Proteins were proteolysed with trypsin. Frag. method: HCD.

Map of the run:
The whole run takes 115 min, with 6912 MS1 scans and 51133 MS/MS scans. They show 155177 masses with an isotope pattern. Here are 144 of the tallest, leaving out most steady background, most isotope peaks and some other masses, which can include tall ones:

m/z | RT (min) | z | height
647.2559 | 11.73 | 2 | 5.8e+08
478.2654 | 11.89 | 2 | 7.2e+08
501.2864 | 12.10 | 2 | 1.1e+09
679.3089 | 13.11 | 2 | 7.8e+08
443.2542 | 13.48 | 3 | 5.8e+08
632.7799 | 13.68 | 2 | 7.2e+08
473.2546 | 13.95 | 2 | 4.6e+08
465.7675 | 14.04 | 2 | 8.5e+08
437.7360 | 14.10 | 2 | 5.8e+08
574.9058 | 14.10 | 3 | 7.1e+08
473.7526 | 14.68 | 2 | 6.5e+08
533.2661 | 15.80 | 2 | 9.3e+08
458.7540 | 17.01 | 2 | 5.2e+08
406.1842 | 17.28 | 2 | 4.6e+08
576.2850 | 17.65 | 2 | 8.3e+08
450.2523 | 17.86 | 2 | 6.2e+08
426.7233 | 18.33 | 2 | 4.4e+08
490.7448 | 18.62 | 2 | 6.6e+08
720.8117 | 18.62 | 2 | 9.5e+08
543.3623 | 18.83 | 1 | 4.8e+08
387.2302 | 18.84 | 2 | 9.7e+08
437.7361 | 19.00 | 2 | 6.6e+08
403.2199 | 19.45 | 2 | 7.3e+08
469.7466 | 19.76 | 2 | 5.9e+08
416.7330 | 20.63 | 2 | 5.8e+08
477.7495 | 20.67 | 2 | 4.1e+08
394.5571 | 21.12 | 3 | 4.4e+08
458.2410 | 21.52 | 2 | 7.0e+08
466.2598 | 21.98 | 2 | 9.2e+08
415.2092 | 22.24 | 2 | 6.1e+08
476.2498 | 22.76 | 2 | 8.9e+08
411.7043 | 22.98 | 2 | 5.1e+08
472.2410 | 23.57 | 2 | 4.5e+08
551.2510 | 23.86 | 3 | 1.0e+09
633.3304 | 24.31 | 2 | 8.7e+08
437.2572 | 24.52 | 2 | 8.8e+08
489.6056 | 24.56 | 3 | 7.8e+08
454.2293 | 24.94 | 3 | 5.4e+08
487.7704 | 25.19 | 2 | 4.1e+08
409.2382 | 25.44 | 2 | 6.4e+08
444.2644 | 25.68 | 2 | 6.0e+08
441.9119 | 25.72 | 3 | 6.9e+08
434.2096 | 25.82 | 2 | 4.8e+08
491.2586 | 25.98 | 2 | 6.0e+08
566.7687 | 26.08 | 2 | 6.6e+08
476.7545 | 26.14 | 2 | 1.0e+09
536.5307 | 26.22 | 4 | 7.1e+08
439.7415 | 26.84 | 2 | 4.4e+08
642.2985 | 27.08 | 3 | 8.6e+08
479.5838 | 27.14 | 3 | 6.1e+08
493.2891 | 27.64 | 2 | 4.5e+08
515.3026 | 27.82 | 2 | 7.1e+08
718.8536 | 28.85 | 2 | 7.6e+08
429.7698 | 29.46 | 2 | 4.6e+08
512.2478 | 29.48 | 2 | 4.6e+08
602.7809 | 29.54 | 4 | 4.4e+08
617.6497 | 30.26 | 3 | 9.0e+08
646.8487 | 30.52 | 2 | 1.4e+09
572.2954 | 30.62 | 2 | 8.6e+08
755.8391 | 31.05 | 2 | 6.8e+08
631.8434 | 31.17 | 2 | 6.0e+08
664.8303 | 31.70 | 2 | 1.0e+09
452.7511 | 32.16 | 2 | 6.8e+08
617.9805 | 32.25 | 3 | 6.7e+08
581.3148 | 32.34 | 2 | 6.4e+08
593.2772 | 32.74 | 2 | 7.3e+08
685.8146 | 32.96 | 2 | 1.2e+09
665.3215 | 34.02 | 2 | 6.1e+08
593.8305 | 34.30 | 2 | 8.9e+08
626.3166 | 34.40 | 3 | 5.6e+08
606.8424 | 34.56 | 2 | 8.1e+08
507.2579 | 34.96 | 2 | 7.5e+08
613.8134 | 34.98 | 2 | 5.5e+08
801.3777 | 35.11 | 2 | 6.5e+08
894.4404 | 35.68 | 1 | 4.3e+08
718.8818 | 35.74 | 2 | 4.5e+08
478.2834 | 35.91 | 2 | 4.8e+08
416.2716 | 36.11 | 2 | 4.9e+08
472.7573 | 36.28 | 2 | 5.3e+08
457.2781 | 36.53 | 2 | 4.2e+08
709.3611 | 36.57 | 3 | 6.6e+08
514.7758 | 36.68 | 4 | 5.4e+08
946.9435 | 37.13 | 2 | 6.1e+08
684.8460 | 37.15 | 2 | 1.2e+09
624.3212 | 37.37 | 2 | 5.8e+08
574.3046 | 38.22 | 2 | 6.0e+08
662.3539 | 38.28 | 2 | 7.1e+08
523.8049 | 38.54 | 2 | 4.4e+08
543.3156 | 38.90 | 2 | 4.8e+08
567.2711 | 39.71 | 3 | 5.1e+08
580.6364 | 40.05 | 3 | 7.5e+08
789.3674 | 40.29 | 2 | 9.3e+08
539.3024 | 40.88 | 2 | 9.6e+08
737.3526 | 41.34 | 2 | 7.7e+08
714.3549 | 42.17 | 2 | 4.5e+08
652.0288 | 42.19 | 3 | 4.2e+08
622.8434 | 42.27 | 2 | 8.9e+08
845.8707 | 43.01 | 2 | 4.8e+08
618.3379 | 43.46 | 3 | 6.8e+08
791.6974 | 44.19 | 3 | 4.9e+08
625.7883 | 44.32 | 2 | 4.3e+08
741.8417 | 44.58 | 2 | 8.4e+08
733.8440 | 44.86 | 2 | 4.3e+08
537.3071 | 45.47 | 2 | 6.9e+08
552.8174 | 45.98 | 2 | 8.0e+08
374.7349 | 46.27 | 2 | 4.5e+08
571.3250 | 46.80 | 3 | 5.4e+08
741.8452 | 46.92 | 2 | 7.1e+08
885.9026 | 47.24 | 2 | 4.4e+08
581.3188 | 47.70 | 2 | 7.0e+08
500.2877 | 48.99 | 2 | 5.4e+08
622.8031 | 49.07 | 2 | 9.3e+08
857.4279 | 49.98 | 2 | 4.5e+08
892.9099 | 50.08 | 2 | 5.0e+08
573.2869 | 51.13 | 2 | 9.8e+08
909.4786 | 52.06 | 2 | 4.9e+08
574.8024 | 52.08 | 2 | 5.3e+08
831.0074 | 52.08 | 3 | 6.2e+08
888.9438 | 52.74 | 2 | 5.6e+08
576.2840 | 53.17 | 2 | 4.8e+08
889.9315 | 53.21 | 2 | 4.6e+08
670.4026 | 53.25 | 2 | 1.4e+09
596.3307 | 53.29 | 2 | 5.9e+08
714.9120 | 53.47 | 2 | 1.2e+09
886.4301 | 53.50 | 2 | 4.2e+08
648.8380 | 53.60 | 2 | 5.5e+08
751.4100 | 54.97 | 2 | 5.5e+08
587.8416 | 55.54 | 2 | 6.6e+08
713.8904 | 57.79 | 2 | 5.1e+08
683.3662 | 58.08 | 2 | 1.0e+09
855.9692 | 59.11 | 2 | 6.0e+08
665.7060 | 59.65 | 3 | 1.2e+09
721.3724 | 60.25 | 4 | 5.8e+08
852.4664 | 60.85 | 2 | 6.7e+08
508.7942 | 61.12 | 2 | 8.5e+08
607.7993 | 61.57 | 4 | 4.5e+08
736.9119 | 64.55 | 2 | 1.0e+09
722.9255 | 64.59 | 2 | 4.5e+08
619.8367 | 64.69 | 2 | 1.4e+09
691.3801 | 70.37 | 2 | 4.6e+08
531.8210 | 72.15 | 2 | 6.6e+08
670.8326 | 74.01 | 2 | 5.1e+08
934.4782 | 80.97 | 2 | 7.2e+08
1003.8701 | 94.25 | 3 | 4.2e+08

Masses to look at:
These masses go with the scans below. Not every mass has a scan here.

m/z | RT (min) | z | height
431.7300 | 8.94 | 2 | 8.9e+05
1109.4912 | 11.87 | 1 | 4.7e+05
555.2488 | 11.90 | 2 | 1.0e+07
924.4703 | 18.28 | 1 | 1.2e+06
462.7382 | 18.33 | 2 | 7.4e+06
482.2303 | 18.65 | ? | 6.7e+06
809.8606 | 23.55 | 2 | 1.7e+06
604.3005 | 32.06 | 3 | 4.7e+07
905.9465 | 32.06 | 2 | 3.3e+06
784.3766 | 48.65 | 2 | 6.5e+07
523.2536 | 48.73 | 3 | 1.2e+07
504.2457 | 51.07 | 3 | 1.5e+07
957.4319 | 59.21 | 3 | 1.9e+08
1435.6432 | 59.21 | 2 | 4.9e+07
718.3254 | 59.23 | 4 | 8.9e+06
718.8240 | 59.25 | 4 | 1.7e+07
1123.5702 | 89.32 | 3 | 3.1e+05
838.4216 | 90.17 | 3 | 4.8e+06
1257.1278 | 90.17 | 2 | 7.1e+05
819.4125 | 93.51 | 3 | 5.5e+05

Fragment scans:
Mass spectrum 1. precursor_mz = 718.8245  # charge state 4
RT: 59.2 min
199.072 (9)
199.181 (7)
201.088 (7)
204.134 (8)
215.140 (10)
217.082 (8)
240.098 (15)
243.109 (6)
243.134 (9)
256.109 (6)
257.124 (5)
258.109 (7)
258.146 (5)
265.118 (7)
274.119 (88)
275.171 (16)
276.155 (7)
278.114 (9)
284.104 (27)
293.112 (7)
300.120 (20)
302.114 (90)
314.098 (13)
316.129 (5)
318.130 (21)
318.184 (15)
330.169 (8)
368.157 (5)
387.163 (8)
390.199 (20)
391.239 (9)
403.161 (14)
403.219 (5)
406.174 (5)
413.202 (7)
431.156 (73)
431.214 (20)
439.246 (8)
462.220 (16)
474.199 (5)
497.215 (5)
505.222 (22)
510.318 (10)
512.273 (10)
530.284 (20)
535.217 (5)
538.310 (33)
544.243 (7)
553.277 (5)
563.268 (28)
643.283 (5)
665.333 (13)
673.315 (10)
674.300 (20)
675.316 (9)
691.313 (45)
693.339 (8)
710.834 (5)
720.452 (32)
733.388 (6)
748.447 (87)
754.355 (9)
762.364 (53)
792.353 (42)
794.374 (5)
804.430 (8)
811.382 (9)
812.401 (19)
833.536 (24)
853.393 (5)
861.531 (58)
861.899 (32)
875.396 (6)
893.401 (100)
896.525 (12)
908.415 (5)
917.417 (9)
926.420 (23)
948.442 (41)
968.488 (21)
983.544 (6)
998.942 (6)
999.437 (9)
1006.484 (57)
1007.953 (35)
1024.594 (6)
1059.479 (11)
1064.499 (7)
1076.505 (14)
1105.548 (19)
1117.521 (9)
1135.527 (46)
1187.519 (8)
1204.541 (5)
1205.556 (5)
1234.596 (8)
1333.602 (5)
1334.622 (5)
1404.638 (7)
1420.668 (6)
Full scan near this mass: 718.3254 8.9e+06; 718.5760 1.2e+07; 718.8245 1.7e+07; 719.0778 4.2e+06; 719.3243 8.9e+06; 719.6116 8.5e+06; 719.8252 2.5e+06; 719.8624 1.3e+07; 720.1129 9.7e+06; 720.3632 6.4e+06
Fragment assignments:
ion	m/z
y2	276.155
y4	462.220
y5	563.268
y7	762.364
y8	948.442
y9	1076.505
y11	1333.602
y12	1404.638
b3	318.130
b4	431.214
b5	530.284
b6	693.339
b9	1064.499
y2-H2O	258.146
y6-H2O	673.315
y6-NH3	674.300
y9-NH3	1059.479
b3-H2O	300.120
b4-H2O	413.202
b5-H2O	512.273
a4	403.219
int SEL	330.169
int SEW	403.161
int YNQ	406.174
int SEWA	474.199
int YNQE	535.217
Match: TSELVYNQESEWAEQQWAQTGEEK picked at isotope +2 [50%]; TSELVYN(deam)QESEWAEQQWAQTGEEK picked at isotope +1 [35%]; TSELVYNQ(deam)ESEWAEQQWAQTGEEK picked at isotope +1 [10%]

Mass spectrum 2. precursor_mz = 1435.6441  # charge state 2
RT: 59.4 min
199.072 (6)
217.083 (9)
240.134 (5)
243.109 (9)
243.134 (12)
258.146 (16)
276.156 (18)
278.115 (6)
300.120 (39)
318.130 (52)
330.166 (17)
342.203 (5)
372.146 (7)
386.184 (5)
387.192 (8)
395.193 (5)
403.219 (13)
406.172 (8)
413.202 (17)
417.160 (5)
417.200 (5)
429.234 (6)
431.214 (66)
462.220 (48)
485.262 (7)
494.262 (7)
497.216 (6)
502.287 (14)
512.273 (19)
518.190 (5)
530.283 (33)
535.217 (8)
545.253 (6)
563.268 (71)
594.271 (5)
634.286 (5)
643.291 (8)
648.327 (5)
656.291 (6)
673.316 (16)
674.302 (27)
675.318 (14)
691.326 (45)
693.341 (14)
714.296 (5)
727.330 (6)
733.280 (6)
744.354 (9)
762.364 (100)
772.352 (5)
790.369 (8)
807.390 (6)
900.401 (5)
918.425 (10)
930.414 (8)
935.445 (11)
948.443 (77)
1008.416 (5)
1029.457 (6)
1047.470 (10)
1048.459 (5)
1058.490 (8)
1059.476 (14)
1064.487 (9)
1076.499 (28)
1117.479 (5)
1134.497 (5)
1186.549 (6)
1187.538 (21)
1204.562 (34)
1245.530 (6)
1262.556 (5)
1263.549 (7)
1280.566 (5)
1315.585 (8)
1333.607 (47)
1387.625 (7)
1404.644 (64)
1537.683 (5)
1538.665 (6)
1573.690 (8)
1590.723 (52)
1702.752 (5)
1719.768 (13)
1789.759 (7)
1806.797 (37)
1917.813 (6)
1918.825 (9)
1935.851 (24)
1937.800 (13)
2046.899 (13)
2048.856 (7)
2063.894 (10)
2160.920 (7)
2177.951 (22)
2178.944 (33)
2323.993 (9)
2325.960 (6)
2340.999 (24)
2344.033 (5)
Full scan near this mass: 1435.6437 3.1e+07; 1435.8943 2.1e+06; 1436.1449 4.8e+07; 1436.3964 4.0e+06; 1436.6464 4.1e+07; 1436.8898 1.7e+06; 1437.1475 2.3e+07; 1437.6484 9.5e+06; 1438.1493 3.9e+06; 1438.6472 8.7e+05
Fragment assignments:
ion	m/z
y2	276.156
y4	462.220
y5	563.268
y6	691.326
y7	762.364
y8	948.443
y9	1076.499
y10	1204.562
y11	1333.607
y12	1404.644
y13	1590.723
y14	1719.768
y15	1806.797
y16	1935.851
y17	2063.894
y18	2177.951
y19	2340.999
b3	318.130
b4	431.214
b5	530.283
b6	693.341
b7	807.390
b8	935.445
b9	1064.487
b11	1280.566
b13	1537.683
y2-H2O	258.146
y3-H2O	387.192
y5-H2O	545.253
y6-H2O	673.316
y6-NH3	674.302
y7-H2O	744.354
y9-H2O	1058.490
y9-NH3	1059.476
y10-H2O	1186.549
y10-NH3	1187.538
y11-H2O	1315.585
y12-NH3	1387.625
y13-NH3	1573.690
y14-NH3	1702.752
y15-NH3	1789.759
y16-H2O	1917.813
y16-NH3	1918.825
y18-NH3	2160.920
y19-NH3	2323.993
b3-H2O	300.120
b4-H2O	413.202
b5-H2O	512.273
b7-NH3	790.369
b8-NH3	918.425
b9-NH3	1047.470
b10-NH3	1134.497
b11-H2O	1262.556
b11-NH3	1263.549
a4	403.219
a5	502.287
int SE-H2O	199.072
int SE	217.083
int NQ	243.109
int EL	243.134
int YN	278.115
int SEL	330.166
int ELV	342.203
int QWA	386.184
int YNQ	406.172
int TGEE	417.160
int SELV	429.234
int YNQE	535.217
y18 isotope	2178.944
Match: TSELVYNQESEWAEQQWAQTGEEK [99%]

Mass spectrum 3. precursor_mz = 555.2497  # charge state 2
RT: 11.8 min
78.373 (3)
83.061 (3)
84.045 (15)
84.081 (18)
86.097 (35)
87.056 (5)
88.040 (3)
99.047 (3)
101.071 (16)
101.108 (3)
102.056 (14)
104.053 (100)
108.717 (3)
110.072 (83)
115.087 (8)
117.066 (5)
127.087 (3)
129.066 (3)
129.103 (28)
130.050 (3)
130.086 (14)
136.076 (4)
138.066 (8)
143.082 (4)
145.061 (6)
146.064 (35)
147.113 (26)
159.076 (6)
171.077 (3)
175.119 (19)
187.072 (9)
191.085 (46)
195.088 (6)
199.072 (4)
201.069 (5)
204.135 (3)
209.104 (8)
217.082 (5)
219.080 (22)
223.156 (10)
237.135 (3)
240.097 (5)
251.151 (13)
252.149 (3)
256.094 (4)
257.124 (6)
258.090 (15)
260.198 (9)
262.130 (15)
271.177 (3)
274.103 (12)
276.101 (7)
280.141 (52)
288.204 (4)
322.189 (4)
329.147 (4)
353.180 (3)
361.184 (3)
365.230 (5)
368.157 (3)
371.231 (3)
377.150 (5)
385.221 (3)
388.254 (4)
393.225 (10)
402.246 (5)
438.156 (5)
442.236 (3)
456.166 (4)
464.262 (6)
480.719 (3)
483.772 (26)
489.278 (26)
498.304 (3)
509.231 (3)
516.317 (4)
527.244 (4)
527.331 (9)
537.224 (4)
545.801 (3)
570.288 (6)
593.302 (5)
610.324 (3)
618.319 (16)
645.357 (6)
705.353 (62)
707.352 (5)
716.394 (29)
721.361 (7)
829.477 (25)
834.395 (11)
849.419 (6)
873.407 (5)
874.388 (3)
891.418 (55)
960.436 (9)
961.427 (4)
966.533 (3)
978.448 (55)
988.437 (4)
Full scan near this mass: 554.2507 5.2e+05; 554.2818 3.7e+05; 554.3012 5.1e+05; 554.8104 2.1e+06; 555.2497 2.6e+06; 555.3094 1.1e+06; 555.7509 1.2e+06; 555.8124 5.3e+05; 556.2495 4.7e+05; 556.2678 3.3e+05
Fragment assignments:
ion	m/z
y1	175.119
y2	288.204
y3	402.246
y4	489.278
y5	618.319
y6	705.353
y6++	353.180
y7	834.395
y8	891.418
y9	978.448
b2	219.080
b3	276.101
y2-NH3	271.177
y3-NH3	385.221
y8-H2O	873.407
y8-NH3	874.388
y9-H2O	960.436
y9-NH3	961.427
y9-H2O++	480.719
b2-H2O	201.069
b3-H2O	258.090
a2	191.085
int SG-CO	117.066
int SG	145.061
int GE-CO	159.076
int GE	187.072
int ES-H2O	199.072
int ES	217.082
int SGE-H2O	256.094
int SGE	274.103
imm(E-H2O)	84.045
imm(L/I)	86.097
imm(N)	87.056
imm(E)	102.056
imm(M)	104.053
Match: MSGESESNLR [99%]
Further peaks fit a co-eluting peptide: AAHLAEQQLK (2+, m/z 554.81): b2 143.082, y1 147.113, y2 260.198, b3 280.141, y3 388.254, b4 393.225, b5 464.262, y4 516.317, b6 593.302, y5 645.357, y6 716.394, b7 721.361, y7 829.477, b8 849.419, y8 966.533

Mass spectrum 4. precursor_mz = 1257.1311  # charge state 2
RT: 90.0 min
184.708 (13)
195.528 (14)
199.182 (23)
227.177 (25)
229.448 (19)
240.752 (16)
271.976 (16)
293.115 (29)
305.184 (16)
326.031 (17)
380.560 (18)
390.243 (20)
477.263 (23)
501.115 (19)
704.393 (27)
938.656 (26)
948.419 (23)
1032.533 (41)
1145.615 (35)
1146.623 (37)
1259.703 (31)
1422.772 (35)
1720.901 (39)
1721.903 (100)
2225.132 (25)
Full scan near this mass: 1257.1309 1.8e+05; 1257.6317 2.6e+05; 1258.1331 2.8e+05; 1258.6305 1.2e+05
Fragment assignments:
ion	m/z
y3	305.184
y5	477.263
y8	704.393
y11	1032.533
y12	1145.615
y17	1720.901
b2	227.177
b3	390.243
a2	199.182
y12 isotope	1146.623
Match: LLYEC(cam)NPMAYIIEQAGGLATTGK [90%]

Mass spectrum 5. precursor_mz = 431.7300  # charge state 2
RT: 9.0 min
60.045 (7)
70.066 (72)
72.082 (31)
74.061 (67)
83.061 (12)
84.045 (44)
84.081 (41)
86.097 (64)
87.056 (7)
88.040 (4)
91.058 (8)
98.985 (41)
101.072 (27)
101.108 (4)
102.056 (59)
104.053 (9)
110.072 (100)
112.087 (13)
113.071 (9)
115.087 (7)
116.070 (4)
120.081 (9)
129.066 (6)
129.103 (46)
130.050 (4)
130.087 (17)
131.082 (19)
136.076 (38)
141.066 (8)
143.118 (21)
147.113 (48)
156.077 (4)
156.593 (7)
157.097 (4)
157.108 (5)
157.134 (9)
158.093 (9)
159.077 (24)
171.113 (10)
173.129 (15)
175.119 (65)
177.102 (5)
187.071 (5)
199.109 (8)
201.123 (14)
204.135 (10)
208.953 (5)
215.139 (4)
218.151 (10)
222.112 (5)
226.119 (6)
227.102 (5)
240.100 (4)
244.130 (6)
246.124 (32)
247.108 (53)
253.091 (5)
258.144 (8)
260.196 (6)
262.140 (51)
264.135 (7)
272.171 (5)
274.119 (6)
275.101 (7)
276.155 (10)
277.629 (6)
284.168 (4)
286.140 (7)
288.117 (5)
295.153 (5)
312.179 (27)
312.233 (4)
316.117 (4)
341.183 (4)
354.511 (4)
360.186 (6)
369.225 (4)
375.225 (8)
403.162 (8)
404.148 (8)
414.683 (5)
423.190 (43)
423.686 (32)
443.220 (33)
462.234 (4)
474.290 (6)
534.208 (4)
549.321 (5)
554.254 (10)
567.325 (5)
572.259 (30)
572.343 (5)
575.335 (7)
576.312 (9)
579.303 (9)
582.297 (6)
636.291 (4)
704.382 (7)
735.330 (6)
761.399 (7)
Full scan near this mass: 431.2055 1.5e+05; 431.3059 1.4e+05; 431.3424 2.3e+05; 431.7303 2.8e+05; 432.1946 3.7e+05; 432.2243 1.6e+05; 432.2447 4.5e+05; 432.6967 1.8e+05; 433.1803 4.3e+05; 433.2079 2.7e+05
Fragment assignments:
ion	m/z
y1	147.113
y2	276.155
y3	375.225
y4	474.290
y5	575.335
y6	704.382
y7	761.399
b2	159.077
b3	288.117
y1-H2O	129.103
y1-NH3	130.087
y2-H2O	258.144
b2-H2O	141.066
a1	74.061
a2	131.082
imm(V)	72.082
imm(E-H2O)	84.045
imm(K-NH3)	84.081
imm(K)	101.108
imm(E)	102.056
Match: TGETVVEK [99%]

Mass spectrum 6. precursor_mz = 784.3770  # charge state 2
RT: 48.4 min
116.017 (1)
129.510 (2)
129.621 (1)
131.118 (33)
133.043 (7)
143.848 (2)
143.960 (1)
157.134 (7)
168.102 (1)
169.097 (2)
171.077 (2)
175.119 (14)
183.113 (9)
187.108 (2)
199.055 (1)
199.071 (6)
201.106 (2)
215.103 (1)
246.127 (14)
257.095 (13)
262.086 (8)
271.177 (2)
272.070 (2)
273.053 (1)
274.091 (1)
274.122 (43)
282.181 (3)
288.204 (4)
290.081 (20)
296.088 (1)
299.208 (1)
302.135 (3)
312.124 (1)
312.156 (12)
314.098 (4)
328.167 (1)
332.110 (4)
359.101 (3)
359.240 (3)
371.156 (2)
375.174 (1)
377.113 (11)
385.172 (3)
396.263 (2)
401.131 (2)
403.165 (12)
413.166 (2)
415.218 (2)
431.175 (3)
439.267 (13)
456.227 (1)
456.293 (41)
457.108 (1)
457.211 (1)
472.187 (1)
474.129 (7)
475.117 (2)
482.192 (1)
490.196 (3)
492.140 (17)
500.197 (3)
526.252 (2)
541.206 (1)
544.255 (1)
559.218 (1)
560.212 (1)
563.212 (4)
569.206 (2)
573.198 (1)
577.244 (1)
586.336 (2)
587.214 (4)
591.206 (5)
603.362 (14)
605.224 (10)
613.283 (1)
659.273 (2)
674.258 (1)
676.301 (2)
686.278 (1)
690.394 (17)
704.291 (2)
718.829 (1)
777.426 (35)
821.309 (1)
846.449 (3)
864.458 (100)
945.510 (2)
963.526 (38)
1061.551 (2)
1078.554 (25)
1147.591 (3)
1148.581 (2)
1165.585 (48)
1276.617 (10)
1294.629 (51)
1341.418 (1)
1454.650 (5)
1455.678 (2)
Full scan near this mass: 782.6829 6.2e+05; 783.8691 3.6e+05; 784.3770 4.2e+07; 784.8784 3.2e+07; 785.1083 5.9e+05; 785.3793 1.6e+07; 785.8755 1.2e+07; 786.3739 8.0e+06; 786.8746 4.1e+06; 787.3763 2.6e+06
Fragment assignments:
ion	m/z
y1	175.119
y2	288.204
y3	359.240
y4	456.293
y5	603.362
y6	690.394
y7	777.426
y8	864.458
y9	963.526
y10	1078.554
y11	1165.585
y12	1294.629
y13	1454.650
b2	274.122
b3	403.165
b4	490.196
b5	605.224
b6	704.291
y2-NH3	271.177
y4-NH3	439.267
y5-NH3	586.336
y8-H2O	846.449
y9-H2O	945.510
y12-H2O	1276.617
y13-H2O++	718.829
b4-H2O	472.187
b5-H2O	587.214
b6-H2O	686.278
a2	246.127
a3	375.174
a6	676.301
int PA	169.097
int VS	187.108
int DV	215.103
int C(cam)E-CO	262.086
int C(cam)E-H2O	272.070
int PAL	282.181
int C(cam)E	290.081
int SDV	302.135
int ESD-H2O	314.098
int ESD	332.110
int C(cam)ES-H2O	359.101
int C(cam)ES	377.113
int ESDV	431.175
int C(cam)ESD	492.140
imm(C(cam))	133.043
Match: LC(cam)ESDVSSSFPALR [99%]

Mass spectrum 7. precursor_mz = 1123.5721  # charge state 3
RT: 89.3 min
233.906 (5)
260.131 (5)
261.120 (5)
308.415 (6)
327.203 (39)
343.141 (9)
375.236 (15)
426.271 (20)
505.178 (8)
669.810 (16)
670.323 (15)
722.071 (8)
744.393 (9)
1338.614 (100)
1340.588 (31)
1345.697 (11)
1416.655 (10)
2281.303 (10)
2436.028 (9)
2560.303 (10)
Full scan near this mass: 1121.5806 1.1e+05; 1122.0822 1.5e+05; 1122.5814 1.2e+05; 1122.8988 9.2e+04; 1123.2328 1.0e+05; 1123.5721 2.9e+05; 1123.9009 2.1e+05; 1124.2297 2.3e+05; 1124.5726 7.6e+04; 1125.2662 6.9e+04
Fragment assignments:
ion	m/z
y3	375.236
y12	1338.614
y12++	669.810
b3	327.203
b4	426.271
Match: VNIVPVIDGYVVESAIC(cam)SIPYGSQQMGDSLR picked at isotope +2 [60%]

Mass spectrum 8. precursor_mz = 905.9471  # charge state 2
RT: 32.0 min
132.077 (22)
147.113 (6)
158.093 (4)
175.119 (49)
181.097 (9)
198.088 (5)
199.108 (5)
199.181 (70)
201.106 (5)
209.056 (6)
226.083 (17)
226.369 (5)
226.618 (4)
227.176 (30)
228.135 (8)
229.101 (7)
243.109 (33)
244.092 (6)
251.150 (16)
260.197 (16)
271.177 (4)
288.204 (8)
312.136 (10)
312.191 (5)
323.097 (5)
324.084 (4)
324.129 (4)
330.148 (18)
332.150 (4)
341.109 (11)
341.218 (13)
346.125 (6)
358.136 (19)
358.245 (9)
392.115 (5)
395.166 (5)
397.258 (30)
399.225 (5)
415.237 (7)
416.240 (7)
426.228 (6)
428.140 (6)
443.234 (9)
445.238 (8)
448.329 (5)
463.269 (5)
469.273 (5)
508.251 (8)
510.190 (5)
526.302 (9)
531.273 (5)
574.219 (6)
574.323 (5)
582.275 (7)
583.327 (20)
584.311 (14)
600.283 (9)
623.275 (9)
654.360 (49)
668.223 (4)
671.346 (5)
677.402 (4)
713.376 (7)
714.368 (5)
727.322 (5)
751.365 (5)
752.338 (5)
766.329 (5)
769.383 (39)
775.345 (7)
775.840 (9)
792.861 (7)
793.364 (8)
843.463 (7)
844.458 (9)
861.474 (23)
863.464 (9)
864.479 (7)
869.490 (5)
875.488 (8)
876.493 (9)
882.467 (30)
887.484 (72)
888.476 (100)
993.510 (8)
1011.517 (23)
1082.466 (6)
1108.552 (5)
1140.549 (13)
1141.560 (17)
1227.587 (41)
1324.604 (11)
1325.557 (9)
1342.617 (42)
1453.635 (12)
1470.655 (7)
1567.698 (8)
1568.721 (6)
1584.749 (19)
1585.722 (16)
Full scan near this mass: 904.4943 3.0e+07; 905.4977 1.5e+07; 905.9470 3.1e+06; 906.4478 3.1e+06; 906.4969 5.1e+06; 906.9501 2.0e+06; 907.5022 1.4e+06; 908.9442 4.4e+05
Fragment assignments:
ion	m/z
y1	147.113
y2	260.197
y3	397.258
y4	526.302
y5	583.327
y6	654.360
y7	769.383
y8	882.467
y9	1011.517
y10	1140.549
y11	1227.587
y12	1342.617
y13	1470.655
y14++	792.861
b2	227.176
b3	341.218
b4	469.273
b5	584.311
b6	671.346
y7-H2O	751.365
y9-H2O	993.510
y12-H2O	1324.604
y13-NH3	1453.635
y13-NH3++	727.322
y14-NH3	1567.698
a2	199.181
int DAG	244.092
int GEH	324.129
int SEE	346.125
int NQD	358.136
int AGEH	395.166
y14++ isotope	793.364
y10 isotope	1141.560
Match: LINQDSEELDAGEHLK [99%]

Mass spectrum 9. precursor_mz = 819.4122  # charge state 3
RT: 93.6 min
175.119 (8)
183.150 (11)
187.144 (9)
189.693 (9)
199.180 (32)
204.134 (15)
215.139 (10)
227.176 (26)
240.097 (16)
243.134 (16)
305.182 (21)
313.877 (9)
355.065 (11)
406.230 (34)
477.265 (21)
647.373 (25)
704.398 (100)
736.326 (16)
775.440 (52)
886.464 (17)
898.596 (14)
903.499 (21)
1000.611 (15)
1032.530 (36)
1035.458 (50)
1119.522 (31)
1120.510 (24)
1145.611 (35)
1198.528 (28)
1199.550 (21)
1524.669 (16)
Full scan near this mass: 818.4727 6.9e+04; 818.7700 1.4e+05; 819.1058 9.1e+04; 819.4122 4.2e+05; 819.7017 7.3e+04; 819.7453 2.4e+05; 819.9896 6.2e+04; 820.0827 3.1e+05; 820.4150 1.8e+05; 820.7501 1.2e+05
Relative to scan 4, this peptide measures about 57.03 Da lighter. Recurring here: scan 4's b2, y3, y5, y8, y11 and y12.
Fragment assignments:
ion	m/z
y2	204.134
y3	305.182
y4	406.230
y5	477.265
y7	647.373
y8	704.398
y9	775.440
y10	903.499
y11	1032.530
y12	1145.611
b2	227.176
b6	736.326
b9	1035.458
b10	1198.528
y10-NH3	886.464
a2	199.180
int IE-CO	215.139
int IE	243.134
Match: LLYECNPMAYIIEQAGGLATTGK [99%]

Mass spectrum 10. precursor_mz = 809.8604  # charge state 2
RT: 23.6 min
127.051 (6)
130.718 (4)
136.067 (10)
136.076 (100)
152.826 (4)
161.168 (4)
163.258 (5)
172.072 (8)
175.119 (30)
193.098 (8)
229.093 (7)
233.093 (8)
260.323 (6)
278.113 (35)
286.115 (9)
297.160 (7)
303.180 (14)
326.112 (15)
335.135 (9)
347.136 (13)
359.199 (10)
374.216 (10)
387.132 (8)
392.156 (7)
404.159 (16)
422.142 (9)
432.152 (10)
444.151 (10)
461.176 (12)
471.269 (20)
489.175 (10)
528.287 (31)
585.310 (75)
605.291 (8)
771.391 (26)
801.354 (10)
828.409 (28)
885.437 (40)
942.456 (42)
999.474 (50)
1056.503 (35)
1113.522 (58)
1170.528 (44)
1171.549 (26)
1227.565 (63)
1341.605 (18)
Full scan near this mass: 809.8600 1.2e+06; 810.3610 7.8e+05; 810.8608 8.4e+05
Fragment assignments:
ion	m/z
y1	175.119
y2	303.180
y3	374.216
y4	471.269
y5	528.287
y6	585.310
y7	771.391
y8	828.409
y9	885.437
y10	942.456
y11	999.474
y12	1056.503
y13	1113.522
y14	1170.528
y15	1227.565
y16	1341.605
b3	278.113
b4	392.156
b5-NH3	432.152
b6-NH3	489.175
precursor-NH3++	801.354
int NG	172.072
int NGG	229.093
int NGGG	286.115
int GYN	335.135
imm(Y)	136.076
Match: GGYNGGGGGGGGWGGPAQR [99%]

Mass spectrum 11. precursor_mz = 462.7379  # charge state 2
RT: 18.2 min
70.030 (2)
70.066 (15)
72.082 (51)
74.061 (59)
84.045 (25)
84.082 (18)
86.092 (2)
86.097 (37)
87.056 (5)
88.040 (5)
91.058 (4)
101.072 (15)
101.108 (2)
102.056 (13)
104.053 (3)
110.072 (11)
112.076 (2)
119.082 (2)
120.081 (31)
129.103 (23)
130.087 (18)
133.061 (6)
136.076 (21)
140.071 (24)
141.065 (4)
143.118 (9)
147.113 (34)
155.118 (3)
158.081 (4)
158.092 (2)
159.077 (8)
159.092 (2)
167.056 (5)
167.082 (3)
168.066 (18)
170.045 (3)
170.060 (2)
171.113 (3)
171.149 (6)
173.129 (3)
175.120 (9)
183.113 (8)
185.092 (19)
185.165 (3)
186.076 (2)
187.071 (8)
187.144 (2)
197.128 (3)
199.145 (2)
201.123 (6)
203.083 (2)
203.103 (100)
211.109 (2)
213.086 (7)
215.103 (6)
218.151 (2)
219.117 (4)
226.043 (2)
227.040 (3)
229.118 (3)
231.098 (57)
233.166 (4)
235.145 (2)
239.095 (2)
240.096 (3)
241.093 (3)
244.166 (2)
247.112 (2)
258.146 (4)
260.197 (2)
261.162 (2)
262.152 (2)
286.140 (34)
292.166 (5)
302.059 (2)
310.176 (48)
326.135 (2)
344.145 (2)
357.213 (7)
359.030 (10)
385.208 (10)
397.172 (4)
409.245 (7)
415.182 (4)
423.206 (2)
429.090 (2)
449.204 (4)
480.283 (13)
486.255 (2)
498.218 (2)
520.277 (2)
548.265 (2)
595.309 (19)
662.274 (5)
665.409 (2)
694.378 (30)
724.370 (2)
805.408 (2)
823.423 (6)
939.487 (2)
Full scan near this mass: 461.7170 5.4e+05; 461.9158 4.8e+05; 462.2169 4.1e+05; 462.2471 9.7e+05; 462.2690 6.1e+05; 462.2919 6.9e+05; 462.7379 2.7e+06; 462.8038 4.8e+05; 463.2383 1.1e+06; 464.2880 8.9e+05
Fragment assignments:
ion	m/z
y1	147.113
y2	310.176
y3	409.245
y4	480.283
y5	595.309
y6	694.378
y7	823.423
b2	231.098
y1-H2O	129.103
y1-NH3	130.087
y2-H2O	292.166
y7-H2O	805.408
b2-H2O	213.086
b5-H2O	498.218
a1	74.061
a2	203.103
int AV-CO	143.118
int DA-CO	159.077
int AV	171.113
int DA	187.071
int EV-CO	201.123
int EV-H2O	211.109
int VD	215.103
int EV	229.118
int VDA	286.140
int EVD-H2O	326.135
int EVD	344.145
int VDAV	385.208
int EVDA	415.182
int DAVY	449.204
imm(V)	72.082
imm(E-H2O)	84.045
imm(K-NH3)	84.082
imm(D)	88.040
imm(K)	101.108
imm(E)	102.056
imm(Y)	136.076
Match: TEVDAVYK [99%]

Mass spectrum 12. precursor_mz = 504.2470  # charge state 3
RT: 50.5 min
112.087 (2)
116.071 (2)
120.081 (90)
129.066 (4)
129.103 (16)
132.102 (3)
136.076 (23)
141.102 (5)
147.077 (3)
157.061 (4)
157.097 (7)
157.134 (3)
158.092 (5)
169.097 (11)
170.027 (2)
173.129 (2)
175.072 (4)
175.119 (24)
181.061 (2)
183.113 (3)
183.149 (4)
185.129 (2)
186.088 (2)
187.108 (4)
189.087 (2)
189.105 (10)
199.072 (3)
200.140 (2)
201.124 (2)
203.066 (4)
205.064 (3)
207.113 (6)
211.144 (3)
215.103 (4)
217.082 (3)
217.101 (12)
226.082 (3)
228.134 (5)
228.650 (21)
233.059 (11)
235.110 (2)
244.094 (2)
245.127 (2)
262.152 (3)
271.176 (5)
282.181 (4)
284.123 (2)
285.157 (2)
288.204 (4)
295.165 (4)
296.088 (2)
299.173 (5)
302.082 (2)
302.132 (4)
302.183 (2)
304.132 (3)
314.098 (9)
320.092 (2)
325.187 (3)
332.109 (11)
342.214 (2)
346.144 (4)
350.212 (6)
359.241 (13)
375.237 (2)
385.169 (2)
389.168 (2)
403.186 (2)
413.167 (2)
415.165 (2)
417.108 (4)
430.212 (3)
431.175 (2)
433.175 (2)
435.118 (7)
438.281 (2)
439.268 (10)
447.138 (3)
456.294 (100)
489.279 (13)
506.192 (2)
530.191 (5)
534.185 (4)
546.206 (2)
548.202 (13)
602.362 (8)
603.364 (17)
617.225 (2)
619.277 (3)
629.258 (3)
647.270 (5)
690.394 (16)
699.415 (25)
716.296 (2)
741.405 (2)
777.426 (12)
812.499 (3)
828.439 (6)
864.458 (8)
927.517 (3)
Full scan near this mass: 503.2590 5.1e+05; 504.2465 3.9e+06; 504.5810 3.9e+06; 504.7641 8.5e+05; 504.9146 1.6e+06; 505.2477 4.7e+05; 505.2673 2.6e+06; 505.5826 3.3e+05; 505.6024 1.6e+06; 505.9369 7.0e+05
Compared with scan 6, this peptide measures about 57.02 Da lighter. Recurring here: that scan's y1, y2, y3, y4, y5, y6, y7 and y8. Moved by the same mass: scan 6's b2 to 217.101, b3 to 346.144, b4 to 433.175, b5 to 548.202, b6 to 647.270.
Fragment assignments:
ion	m/z
y1	175.119
y2	288.204
y3	359.241
y4	456.294
y4++	228.650
y5	603.364
y5++	302.183
y6	690.394
y7	777.426
y8	864.458
b2	217.101
b3	346.144
b4	433.175
b5	548.202
b6	647.270
y1-NH3	158.092
y2-NH3	271.176
y3-NH3	342.214
y4-H2O	438.281
y4-NH3	439.268
b4-H2O	415.165
b5-H2O	530.191
b6-H2O	629.258
b7-H2O	716.296
a2	189.105
a6	619.277
int PA-CO	141.102
int SS-CO	147.077
int SS-H2O	157.061
int AL-CO	157.134
int PA	169.097
int SS	175.072
int AL	185.129
int VS	187.108
int ES-CO	189.087
int ES-H2O	199.072
int SD	203.066
int CE-CO	205.064
int SF-CO	207.113
int DV	215.103
int ES	217.082
int CE	233.059
int SF	235.110
int FP	245.127
int PAL	282.181
int CES-H2O	302.082
int ESD-H2O	314.098
int CES	320.092
int ESD	332.109
int SDVS	389.168
int ESDV	431.175
int CESD	435.118
imm(R-NH3)	112.087
imm(F)	120.081
Match: LCESDVSSSFPALR [99%]

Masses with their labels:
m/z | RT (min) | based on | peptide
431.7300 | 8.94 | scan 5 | TGETVVEK
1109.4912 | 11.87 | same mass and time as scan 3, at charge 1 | MSGESESNLR
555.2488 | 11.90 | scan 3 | MSGESESNLR
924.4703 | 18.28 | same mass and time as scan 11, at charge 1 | TEVDAVYK
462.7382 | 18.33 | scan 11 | TEVDAVYK
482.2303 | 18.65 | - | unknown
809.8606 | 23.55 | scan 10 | GGYNGGGGGGGGWGGPAQR
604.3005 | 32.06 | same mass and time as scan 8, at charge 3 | LINQDSEELDAGEHLK
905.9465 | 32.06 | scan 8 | LINQDSEELDAGEHLK
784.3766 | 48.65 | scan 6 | LC(cam)ESDVSSSFPALR
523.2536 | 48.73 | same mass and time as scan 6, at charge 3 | LC(cam)ESDVSSSFPALR
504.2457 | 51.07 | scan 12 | LCESDVSSSFPALR
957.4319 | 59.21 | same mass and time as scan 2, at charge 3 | TSELVYNQESEWAEQQWAQTGEEK
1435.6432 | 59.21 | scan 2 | TSELVYNQESEWAEQQWAQTGEEK
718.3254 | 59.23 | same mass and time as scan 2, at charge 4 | TSELVYNQESEWAEQQWAQTGEEK
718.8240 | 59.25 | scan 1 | TSELVYNQESEWAEQQWAQTGEEK picked at isotope +2 (uncertain)
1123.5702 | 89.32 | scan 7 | VNIVPVIDGYVVESAIC(cam)SIPYGSQQMGDSLR picked at isotope +2 (uncertain)
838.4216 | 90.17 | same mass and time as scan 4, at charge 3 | LLYEC(cam)NPMAYIIEQAGGLATTGK
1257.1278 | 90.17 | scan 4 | LLYEC(cam)NPMAYIIEQAGGLATTGK
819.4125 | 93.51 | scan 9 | LLYECNPMAYIIEQAGGLATTGK